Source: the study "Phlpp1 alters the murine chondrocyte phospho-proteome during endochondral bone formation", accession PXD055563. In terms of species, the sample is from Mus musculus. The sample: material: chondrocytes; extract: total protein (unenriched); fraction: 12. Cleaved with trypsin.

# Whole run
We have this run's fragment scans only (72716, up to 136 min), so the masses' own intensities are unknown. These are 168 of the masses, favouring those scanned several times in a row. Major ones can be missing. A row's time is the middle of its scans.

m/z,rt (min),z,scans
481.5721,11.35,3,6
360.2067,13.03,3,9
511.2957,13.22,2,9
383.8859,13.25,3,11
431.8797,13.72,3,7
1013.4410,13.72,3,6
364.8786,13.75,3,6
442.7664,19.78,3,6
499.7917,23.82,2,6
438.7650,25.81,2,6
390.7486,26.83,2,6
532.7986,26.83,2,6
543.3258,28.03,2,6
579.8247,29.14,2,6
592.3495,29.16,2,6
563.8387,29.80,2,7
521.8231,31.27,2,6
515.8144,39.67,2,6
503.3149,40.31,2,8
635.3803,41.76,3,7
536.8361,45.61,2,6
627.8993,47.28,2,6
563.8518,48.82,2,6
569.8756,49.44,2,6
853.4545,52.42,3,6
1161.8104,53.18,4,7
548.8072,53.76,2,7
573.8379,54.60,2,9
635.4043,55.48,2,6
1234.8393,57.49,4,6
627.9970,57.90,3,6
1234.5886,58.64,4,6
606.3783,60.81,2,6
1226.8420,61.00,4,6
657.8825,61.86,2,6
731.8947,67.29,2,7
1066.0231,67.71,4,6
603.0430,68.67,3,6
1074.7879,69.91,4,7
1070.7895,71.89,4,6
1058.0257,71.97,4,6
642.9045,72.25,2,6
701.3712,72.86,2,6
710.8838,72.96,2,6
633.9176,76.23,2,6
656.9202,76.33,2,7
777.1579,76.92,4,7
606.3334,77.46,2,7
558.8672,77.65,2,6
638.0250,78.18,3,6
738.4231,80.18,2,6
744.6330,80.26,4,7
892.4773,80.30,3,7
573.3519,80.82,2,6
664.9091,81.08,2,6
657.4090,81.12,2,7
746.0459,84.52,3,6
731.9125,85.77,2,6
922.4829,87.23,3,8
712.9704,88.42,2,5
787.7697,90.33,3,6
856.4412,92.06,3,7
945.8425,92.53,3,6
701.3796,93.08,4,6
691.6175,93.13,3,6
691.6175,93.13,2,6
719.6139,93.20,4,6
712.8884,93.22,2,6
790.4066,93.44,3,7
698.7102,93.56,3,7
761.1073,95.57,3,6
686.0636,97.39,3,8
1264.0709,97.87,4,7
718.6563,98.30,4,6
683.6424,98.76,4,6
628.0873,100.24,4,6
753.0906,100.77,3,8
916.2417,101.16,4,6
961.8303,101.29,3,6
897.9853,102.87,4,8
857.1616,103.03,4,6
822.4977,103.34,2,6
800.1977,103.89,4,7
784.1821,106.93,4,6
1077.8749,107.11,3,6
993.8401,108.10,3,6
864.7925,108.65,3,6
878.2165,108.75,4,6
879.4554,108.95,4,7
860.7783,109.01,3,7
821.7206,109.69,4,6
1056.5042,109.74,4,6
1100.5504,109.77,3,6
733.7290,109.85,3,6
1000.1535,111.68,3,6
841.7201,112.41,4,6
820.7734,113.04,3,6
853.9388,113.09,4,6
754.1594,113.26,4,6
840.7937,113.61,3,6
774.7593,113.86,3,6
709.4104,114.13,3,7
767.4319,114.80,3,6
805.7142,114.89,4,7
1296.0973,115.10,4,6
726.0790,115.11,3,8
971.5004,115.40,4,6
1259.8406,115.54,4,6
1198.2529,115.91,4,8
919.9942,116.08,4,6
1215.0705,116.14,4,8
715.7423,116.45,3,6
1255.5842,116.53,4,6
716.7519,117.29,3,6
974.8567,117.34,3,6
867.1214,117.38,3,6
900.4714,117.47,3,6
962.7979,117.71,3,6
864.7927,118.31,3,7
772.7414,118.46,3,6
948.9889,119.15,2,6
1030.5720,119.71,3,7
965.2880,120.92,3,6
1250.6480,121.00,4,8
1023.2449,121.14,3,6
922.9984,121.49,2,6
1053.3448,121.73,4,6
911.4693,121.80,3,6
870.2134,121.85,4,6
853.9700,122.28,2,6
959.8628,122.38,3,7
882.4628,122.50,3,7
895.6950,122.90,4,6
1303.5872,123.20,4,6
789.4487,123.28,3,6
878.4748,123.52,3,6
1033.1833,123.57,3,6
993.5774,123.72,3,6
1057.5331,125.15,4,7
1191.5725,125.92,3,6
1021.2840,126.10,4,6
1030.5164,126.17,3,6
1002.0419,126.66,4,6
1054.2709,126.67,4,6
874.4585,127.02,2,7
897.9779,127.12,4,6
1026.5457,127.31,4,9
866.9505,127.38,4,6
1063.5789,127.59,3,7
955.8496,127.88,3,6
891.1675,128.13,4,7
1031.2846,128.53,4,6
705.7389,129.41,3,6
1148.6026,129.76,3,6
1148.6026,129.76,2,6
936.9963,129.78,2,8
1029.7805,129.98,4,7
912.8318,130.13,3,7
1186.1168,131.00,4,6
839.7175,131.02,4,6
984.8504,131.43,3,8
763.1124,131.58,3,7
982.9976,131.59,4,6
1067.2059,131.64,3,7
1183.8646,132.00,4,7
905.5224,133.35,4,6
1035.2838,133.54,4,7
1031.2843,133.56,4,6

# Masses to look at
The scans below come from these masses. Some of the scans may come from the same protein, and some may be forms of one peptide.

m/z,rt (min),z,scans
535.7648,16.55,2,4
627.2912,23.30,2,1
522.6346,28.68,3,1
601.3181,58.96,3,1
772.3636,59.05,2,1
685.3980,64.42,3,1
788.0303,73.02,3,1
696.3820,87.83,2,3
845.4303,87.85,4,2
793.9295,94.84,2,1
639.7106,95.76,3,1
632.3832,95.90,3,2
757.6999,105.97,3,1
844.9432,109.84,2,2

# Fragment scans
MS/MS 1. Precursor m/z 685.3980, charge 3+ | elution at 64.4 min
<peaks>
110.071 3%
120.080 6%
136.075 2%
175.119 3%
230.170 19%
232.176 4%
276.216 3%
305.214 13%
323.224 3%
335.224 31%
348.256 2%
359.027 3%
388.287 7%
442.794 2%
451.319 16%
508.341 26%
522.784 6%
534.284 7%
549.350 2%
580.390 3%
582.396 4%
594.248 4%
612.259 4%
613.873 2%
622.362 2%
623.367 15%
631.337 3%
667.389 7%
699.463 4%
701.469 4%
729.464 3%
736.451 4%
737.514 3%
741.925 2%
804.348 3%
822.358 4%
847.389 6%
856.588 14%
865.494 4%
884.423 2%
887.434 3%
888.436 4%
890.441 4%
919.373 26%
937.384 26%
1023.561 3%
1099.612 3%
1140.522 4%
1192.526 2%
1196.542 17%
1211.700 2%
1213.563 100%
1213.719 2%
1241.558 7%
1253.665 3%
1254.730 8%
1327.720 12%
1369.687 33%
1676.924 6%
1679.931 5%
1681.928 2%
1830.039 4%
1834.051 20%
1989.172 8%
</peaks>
Fragment ions:
508.341: y2
451.319: y1
623.367: y3
856.588: a2
305.214: whole tag
1254.730: b6-CH4SO
120.080: imm. F
865.494: y5
736.451: y4
737.514: b1
1023.561: y7
1253.665: y9-CH4SO
442.794: b2++
Peptide: [+304.2071]-K[+304.2071]FM[+15.9949]GTELN[+0.9840]GK[+304.2071] 0.99
Source protein: D-3-phosphoglycerate dehydrogenase (Phgdh, Q61753)

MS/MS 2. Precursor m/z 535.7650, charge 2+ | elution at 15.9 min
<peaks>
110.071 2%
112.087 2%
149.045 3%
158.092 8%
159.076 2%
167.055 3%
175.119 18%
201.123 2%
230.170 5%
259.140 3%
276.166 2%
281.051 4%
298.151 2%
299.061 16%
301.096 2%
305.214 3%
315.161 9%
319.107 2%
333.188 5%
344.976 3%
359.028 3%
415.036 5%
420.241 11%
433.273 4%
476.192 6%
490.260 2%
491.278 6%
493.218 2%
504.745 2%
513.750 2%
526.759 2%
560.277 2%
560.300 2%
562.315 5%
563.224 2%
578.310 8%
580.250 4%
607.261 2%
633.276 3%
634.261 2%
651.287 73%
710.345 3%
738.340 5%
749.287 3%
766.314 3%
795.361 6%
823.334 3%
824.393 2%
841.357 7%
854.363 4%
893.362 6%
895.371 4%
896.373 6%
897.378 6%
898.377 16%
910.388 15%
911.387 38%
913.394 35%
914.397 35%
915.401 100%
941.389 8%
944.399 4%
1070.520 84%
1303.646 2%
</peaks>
Fragment ions: no assignments
Peptide: unassigned

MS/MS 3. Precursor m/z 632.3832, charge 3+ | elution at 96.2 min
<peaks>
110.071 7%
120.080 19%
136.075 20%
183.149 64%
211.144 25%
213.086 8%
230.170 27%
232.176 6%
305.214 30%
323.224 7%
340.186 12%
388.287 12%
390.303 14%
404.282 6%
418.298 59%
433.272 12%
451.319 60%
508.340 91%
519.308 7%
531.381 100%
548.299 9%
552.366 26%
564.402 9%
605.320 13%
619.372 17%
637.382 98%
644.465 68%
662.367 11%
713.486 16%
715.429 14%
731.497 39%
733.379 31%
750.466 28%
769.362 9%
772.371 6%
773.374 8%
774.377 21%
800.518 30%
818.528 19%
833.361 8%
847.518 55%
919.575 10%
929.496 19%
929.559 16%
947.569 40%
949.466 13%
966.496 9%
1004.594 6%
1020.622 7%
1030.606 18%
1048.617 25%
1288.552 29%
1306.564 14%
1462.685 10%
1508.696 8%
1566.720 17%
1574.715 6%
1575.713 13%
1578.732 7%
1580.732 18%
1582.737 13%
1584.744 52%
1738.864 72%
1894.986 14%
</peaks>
Fragment ions:
531.381: b2
637.382: y3
508.340: y2
644.465: b3
183.149: int. PI-CO
451.319: y1
418.298: b1
847.518: y5
947.569: b6
731.497: b4
305.214: whole tag
800.518: b5-H2O
750.466: y4
211.144: int. PI
1048.617: b7
818.528: b5
1030.606: b7-H2O
619.372: y3-H2O
713.486: b4-H2O
929.559: b6-H2O
390.303: a1
340.186: int. PIE
919.575: a6
1020.622: a7
Peptide: [+304.2071]-LLLSSETPIEGK[+304.2071] 0.99
Source protein: Adipocyte plasma membrane-associated protein (Apmap, Q9D7N9)

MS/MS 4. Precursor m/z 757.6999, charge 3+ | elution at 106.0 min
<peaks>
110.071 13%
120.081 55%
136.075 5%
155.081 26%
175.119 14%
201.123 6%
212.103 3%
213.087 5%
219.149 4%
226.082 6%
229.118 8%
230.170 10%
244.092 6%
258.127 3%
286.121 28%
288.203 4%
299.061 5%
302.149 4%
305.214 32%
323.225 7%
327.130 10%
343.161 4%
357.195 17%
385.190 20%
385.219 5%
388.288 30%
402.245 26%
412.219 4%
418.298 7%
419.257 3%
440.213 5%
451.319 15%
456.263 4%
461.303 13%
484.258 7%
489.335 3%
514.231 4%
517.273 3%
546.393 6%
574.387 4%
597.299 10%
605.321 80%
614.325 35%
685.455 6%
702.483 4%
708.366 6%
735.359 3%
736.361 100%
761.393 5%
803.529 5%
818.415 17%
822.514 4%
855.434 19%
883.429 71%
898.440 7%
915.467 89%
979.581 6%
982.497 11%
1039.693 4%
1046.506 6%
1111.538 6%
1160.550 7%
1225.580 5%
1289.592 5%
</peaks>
Fragment ions:
736.361: b5
915.467: y8
605.321: b4
883.429: b6
120.081: imm. F
614.325: y5
305.214: whole tag
286.121: int. MPG
155.081: int. PG
402.245: y3
855.434: a6
818.415: y7
175.119: y1
982.497: b7
327.130: int. PDN
597.299: y5-NH3
229.118: int. VE
1160.550: y10
898.440: y8-NH3
244.092: int. EN
226.082: int. EN-H2O
201.123: int. VE-CO
708.366: a5
1111.538: b8
1046.506: y9
761.393: y6
1289.592: y11
385.219: y3-NH3
1225.580: b9
440.213: int. PDNI
213.087: int. PD
343.161: int. VEN
302.149: int. PGF
514.231: int. PGFPD
288.203: y2
419.257: b2
517.273: y4
Peptide: [+304.2071]-GGADMFVENMPGFPDNIR 0.99
Source protein: Adipocyte plasma membrane-associated protein (Apmap, Q9D7N9)

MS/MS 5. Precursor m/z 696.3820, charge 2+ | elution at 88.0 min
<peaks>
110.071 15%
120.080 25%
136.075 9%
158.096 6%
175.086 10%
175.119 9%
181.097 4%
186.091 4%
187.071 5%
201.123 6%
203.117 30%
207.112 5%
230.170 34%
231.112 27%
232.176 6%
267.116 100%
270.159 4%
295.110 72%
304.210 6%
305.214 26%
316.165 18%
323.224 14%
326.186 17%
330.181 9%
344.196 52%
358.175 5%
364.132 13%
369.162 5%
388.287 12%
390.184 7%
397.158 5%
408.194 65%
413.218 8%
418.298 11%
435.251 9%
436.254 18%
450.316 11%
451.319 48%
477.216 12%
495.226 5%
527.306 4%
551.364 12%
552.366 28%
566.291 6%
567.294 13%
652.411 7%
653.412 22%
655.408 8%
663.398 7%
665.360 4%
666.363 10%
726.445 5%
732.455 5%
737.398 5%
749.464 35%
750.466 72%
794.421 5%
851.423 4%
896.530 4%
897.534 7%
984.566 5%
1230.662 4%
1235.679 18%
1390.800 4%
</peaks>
Fragment ions:
267.116: a2
750.466: y4
295.110: b2
408.194: b3
344.196: b3-CH4SO
451.319: y1
552.366: y2
231.112: b2-CH4SO
305.214: whole tag
120.080: imm. F
653.412: y3
477.216: b4-H2O
390.184: b3-H2O
897.534: y5
201.123: int. LS
984.566: y6
732.455: y4-H2O
495.226: b4
Peptide: M[+15.9949]FLSFPTTK[+304.2071] 0.99
Source protein: Hemoglobin subunit alpha (HBA, P01966, Bos taurus) (or a close relative), a common contaminant

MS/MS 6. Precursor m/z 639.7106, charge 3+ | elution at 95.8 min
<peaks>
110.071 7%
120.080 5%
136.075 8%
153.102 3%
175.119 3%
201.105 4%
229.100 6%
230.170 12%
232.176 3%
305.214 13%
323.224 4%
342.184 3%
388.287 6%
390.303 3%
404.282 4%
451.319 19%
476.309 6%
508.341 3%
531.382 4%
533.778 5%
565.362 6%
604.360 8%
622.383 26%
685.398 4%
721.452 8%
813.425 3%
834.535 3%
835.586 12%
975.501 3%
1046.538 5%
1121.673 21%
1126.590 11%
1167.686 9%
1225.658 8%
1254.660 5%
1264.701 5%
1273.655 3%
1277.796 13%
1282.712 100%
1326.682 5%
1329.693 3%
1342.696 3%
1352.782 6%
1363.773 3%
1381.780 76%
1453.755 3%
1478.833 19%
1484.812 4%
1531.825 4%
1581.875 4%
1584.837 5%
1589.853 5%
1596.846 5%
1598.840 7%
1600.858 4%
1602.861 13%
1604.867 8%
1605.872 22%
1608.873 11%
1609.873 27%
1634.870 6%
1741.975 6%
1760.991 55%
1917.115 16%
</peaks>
Fragment ions:
451.319: y1
1917.115: p
305.214: whole tag
531.382: b2
390.303: a1
1273.655: y9
508.341: y2
Peptide: [+304.2071]-LLLSSETPIEGK[+304.2071] plus a sodium ion in place of a proton (+21.982 Da), site not determined 0.20 / [+304.2071]-FGGPGARARYQK[+304.2071] via the M+1 peak 0.15
Source protein: Adipocyte plasma membrane-associated protein (Apmap, Q9D7N9), if the peptide is right

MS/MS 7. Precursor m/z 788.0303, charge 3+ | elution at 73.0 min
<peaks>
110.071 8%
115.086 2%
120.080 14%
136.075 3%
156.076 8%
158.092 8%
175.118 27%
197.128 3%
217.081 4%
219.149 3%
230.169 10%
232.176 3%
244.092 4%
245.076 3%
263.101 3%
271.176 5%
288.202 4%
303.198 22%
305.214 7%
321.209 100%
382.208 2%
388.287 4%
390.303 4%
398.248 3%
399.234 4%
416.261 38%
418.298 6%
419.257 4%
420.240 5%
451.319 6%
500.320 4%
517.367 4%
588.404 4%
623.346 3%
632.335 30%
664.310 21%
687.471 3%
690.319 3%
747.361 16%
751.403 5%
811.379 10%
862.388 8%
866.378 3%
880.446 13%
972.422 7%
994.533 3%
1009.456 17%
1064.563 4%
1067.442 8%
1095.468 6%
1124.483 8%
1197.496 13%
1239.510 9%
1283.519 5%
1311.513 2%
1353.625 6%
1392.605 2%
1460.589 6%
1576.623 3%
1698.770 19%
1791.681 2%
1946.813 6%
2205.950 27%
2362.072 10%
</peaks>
Fragment ions:
416.261: y3
632.335: y5
175.118: y1
664.310: b3
1698.770: y14
1009.456: y8
747.361: y6
120.080: imm. F
2362.072: p
811.379: b4
1239.510: y10
158.092: y1-NH3
1124.483: y9
862.388: y7
305.214: whole tag
1946.813: b14
1353.625: b9
420.240: b1
271.176: y2-NH3
399.234: y3-NH3
244.092: int. DQ
217.081: int. DT
288.202: y2
245.076: int. ED
398.248: y3-H2O
263.101: int. DF
Peptide: [+304.2071]-DEDFVGRDDFDDTDQLR 0.99
Source protein: NEDD4 family-interacting protein 1 (Ndfip1, Q8R0W6)

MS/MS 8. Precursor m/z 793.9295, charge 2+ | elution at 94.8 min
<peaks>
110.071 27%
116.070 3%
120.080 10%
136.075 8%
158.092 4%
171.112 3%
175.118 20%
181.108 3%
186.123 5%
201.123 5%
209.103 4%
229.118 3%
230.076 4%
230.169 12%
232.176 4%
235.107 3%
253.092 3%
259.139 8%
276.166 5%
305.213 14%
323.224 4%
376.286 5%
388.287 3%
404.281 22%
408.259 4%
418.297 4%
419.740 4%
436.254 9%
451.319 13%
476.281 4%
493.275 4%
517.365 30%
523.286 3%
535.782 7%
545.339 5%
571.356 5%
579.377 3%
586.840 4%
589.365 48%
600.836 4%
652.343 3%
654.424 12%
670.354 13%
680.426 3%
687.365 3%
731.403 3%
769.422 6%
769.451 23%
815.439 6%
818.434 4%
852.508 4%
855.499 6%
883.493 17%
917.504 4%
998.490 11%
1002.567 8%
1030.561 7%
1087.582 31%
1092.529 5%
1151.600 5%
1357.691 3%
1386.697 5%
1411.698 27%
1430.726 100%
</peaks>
Fragment ions:
589.365: y5
175.118: y1
305.213: whole tag
670.354: b3
998.490: b6
120.080: imm. F
436.254: b1
259.139: y2-NH3
769.422: b4
1151.600: y10
276.166: y2
571.356: y5-H2O
408.259: a1
158.092: y1-NH3
818.434: y7
476.281: y4
917.504: y8
523.286: b2
652.343: b3-H2O
687.365: y6-NH3
Peptide: [+304.2071]-MSFVNDLTVTR 0.99
Source protein: Adipocyte plasma membrane-associated protein (Apmap, Q9D7N9)

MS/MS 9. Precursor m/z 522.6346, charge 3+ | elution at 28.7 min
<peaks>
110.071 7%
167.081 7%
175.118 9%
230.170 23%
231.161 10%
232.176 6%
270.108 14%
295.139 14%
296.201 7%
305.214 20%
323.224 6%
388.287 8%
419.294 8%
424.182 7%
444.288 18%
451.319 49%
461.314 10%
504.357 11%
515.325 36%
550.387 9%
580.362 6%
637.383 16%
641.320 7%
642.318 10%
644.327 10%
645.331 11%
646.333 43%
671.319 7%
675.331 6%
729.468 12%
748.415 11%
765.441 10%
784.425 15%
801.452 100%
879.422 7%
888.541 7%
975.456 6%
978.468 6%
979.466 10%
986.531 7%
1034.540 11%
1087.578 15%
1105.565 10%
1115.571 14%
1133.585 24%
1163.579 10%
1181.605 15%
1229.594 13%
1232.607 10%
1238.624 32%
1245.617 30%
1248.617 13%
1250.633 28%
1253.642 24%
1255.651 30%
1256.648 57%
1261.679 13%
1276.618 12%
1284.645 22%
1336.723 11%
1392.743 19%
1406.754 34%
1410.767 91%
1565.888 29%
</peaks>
Fragment ions:
801.452: b5
451.319: y1
515.325: b2-NH3
1565.888: p
305.214: whole tag
637.383: y3
1087.578: y8-H2O
784.425: b5-NH3
1115.571: b8
270.108: int. PGD
504.357: a2
1034.540: y7
748.415: y4-NH3
461.314: b1
765.441: y4
231.161: b1++
986.531: b7
580.362: y2
Peptide: [+304.2071]-RAPGDQGEK[+304.2071] 0.99
Source protein: Cell surface glycoprotein MUC18 (Mcam, Q8R2Y2)

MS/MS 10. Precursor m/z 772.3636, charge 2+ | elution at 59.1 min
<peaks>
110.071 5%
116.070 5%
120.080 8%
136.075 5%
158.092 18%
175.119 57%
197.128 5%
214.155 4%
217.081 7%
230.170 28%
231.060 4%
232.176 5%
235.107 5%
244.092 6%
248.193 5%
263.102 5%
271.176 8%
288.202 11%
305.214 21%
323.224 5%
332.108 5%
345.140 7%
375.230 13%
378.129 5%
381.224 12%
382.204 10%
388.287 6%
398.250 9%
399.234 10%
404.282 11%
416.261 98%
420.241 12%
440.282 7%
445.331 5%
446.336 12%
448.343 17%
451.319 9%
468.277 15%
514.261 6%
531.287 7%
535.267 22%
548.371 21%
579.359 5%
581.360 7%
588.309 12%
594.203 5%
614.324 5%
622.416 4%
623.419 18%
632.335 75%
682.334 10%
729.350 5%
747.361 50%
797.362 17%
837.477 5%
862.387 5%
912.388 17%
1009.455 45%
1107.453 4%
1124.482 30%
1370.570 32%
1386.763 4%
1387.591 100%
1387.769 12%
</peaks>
Against scan 7, the neutral mass is about 818.36 Da lighter. The peaks in common include scan 7's y1, y2, y3, y5, y6, y7, y8 and y9. Shifted by that mass: that scan's b9 to 535.267 (b2 here).
Fragment ions:
416.261: y3
632.335: y5
175.119: y1
747.361: y6
1009.455: y8
1124.482: y9
535.267: b2
305.214: whole tag
158.092: y1-NH3
912.388: b5
797.362: b4
420.241: b1
288.202: y2
682.334: b3
399.234: y3-NH3
398.250: y3-H2O
271.176: y2-NH3
120.080: imm. F
531.287: y4
345.140: int. TDQ
217.081: int. DT
244.092: int. DQ
514.261: y4-NH3
263.102: int. DF
862.387: y7
614.324: y5-H2O
235.107: int. DF-CO
332.108: int. DDT
378.129: int. DFD
729.350: y6-H2O
231.060: int. DD
1107.453: y9-NH3
Peptide: [+304.2071]-DDFDDTDQLR 0.99
Source protein: NEDD4 family-interacting protein 1 (Ndfip1, Q8R0W6)

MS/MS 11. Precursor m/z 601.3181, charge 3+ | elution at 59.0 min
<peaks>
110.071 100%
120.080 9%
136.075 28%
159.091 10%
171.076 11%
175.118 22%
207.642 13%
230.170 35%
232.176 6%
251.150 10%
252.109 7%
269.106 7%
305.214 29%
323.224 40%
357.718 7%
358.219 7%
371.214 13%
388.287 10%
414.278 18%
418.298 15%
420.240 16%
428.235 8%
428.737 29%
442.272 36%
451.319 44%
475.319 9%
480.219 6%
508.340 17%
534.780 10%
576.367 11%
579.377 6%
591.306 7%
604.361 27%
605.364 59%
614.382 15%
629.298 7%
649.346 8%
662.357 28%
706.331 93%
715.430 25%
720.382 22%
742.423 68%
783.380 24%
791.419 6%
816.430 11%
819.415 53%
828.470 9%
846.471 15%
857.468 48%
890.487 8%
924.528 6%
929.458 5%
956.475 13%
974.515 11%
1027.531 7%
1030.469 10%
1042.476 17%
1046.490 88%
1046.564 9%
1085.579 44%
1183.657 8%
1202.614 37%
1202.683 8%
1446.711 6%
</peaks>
Fragment ions:
110.071: imm. H
706.331: b4
819.415: b5
451.319: y1
305.214: whole tag
136.075: imm. Y
715.430: y3
420.240: b1
846.471: y4
614.382: y2
956.475: b6
591.306: b3
358.219: y3++
791.419: a5
480.219: int. NDLH
Peptide: [+304.2071]-DGNDLHMTYK[+304.2071] 0.99
Source protein: DnaJ homolog subfamily A member 2 (Dnaja2, Q9QYJ0)

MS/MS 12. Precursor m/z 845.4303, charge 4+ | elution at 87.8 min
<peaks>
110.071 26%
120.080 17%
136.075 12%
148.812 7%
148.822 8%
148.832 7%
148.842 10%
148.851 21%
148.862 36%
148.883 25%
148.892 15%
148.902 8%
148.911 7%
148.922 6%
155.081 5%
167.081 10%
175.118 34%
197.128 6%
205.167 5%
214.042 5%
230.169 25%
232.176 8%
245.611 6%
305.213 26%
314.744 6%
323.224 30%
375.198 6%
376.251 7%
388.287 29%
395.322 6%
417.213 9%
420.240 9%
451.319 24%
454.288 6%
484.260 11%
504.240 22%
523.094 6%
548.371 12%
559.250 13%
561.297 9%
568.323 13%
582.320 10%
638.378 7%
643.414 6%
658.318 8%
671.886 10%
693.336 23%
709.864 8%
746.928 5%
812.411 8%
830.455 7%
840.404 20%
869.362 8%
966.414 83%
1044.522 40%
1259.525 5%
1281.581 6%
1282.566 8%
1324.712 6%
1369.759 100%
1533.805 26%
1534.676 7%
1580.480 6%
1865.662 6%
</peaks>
Fragment ions:
1369.759: b7
966.414: y8
175.118: y1
305.213: whole tag
693.336: b4
504.240: y4
840.404: b5
120.080: imm. F
559.250: int. PPSYN
136.075: imm. Y
420.240: b1
812.411: a5
869.362: y7
658.318: int. PPSYNV
375.198: y3
Peptide: [+304.2071]-DESGFPK[+304.2071]PPSYNVATTLPSYDEAER 0.90
Source protein: NEDD4 family-interacting protein 1 (Ndfip1, Q8R0W6)

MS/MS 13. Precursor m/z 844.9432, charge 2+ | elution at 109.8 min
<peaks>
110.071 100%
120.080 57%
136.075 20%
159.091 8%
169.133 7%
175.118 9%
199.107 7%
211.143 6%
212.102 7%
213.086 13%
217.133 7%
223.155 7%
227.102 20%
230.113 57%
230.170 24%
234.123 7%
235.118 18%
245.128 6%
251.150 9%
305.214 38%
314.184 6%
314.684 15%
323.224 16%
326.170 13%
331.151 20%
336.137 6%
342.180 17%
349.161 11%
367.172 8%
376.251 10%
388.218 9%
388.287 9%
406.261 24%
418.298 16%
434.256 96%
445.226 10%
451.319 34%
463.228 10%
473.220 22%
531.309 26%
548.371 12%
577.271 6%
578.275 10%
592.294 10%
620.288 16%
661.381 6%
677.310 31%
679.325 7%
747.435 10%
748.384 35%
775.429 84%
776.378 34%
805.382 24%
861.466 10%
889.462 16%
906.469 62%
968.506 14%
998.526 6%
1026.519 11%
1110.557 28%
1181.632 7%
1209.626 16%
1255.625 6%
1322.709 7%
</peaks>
Fragment ions:
110.071: imm. H
434.256: b1
775.429: b4
906.469: b5
120.080: imm. F
230.113: y2
305.214: whole tag
677.310: int. PPFMFG
1110.557: b7
531.309: b2
406.261: a1
473.220: int. PPFM
235.118: int. HP
342.180: int. PPF
1209.626: b8
620.288: int. PPFMF
213.086: y2-NH3
349.161: y3-H2O
463.228: y4-NH3
747.435: a4
251.150: int. LH
367.172: y3
223.155: int. LH-CO
212.102: y2-H2O
679.325: int. PFMFGV
217.133: int. PF-CO
1181.632: a8
1322.709: b9
336.137: int. MFG
245.128: int. PF
1255.625: y11
Peptide: [+304.2071]-EPPFMFGVLHPN 0.99
Source protein: Adipocyte plasma membrane-associated protein (Apmap, Q9D7N9)

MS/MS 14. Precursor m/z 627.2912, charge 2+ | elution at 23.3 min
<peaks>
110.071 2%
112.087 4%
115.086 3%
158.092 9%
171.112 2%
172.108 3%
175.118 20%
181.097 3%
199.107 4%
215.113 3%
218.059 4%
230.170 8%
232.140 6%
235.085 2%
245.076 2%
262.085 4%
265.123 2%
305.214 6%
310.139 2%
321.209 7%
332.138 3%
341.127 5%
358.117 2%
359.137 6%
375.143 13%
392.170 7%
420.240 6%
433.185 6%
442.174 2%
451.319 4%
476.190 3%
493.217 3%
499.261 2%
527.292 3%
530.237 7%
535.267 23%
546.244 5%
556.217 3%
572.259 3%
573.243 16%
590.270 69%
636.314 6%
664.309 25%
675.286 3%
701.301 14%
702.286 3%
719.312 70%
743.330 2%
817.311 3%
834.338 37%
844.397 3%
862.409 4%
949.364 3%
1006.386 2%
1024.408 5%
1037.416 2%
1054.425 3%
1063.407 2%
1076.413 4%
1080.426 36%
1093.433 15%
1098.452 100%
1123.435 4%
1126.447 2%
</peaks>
Fragment ions:
719.312: y6
590.270: y5
834.338: y7
664.309: b3
535.267: b2
175.118: y1
573.243: y5-NH3
701.301: y6-H2O
375.143: y3-NH3
158.092: y1-NH3
392.170: y3
420.240: b1
232.140: y2
636.314: a3
305.214: whole tag
359.137: int. PTC[+57.0215]
341.127: int. PTC[+57.0215]-H2O
218.059: int. C[+57.0215]G
262.085: int. TC[+57.0215]
199.107: int. PT
112.087: imm. R-NH3
862.409: b5
572.259: y5-H2O
215.113: y2-NH3
817.311: y7-NH3
476.190: y4-NH3
181.097: int. PT-H2O
493.217: y4
844.397: b5-H2O
702.286: y6-NH3
171.112: int. PT-CO
245.076: int. DE
Peptide: [+304.2071]-DDEPTC[+57.0215]GR 0.99
Source protein: Adipocyte plasma membrane-associated protein (Apmap, Q9D7N9)

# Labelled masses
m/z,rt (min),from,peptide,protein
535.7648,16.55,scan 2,unlabelled,-
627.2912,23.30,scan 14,[+304.2071]-DDEPTC[+57.0215]GR,Apmap
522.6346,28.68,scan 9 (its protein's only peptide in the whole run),[+304.2071]-RAPGDQGEK[+304.2071],Mcam (rests on one peptide)
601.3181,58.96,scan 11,[+304.2071]-DGNDLHMTYK[+304.2071],Dnaja2
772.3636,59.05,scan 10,[+304.2071]-DDFDDTDQLR,Ndfip1
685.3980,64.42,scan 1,[+304.2071]-K[+304.2071]FM[+15.9949]GTELN[+0.9840]GK[+304.2071],Phgdh
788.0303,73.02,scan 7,[+304.2071]-DEDFVGRDDFDDTDQLR,Ndfip1
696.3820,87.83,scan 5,M[+15.9949]FLSFPTTK[+304.2071],"HBA of Bos taurus (or a close relative), a contaminant"
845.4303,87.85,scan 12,[+304.2071]-DESGFPK[+304.2071]PPSYNVATTLPSYDEAER,Ndfip1
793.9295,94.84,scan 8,[+304.2071]-MSFVNDLTVTR,Apmap
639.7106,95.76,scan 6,"[+304.2071]-LLLSSETPIEGK[+304.2071], carrying a sodium ion in place of a proton (+21.982 Da) at an undetermined site (only a guess)","Apmap, if the peptide is right"
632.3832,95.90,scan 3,[+304.2071]-LLLSSETPIEGK[+304.2071],Apmap
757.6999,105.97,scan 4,[+304.2071]-GGADMFVENMPGFPDNIR,Apmap
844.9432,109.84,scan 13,[+304.2071]-EPPFMFGVLHPN,Apmap

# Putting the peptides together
- Scans 3, 4, 8, 13 and 14: 5 peptides of Adipocyte plasma membrane-associated protein (Apmap, Q9D7N9). These scans cover residues 73-84, 143-150, 183-194, 196-206 and 291-308 of its 415 residues. Scan 6 may belong here too.
- Scans 7, 10 and 12: 3 peptides of NEDD4 family-interacting protein 1 (Ndfip1, Q8R0W6). These scans cover residues 57-81 and 95-111 of its 221 residues.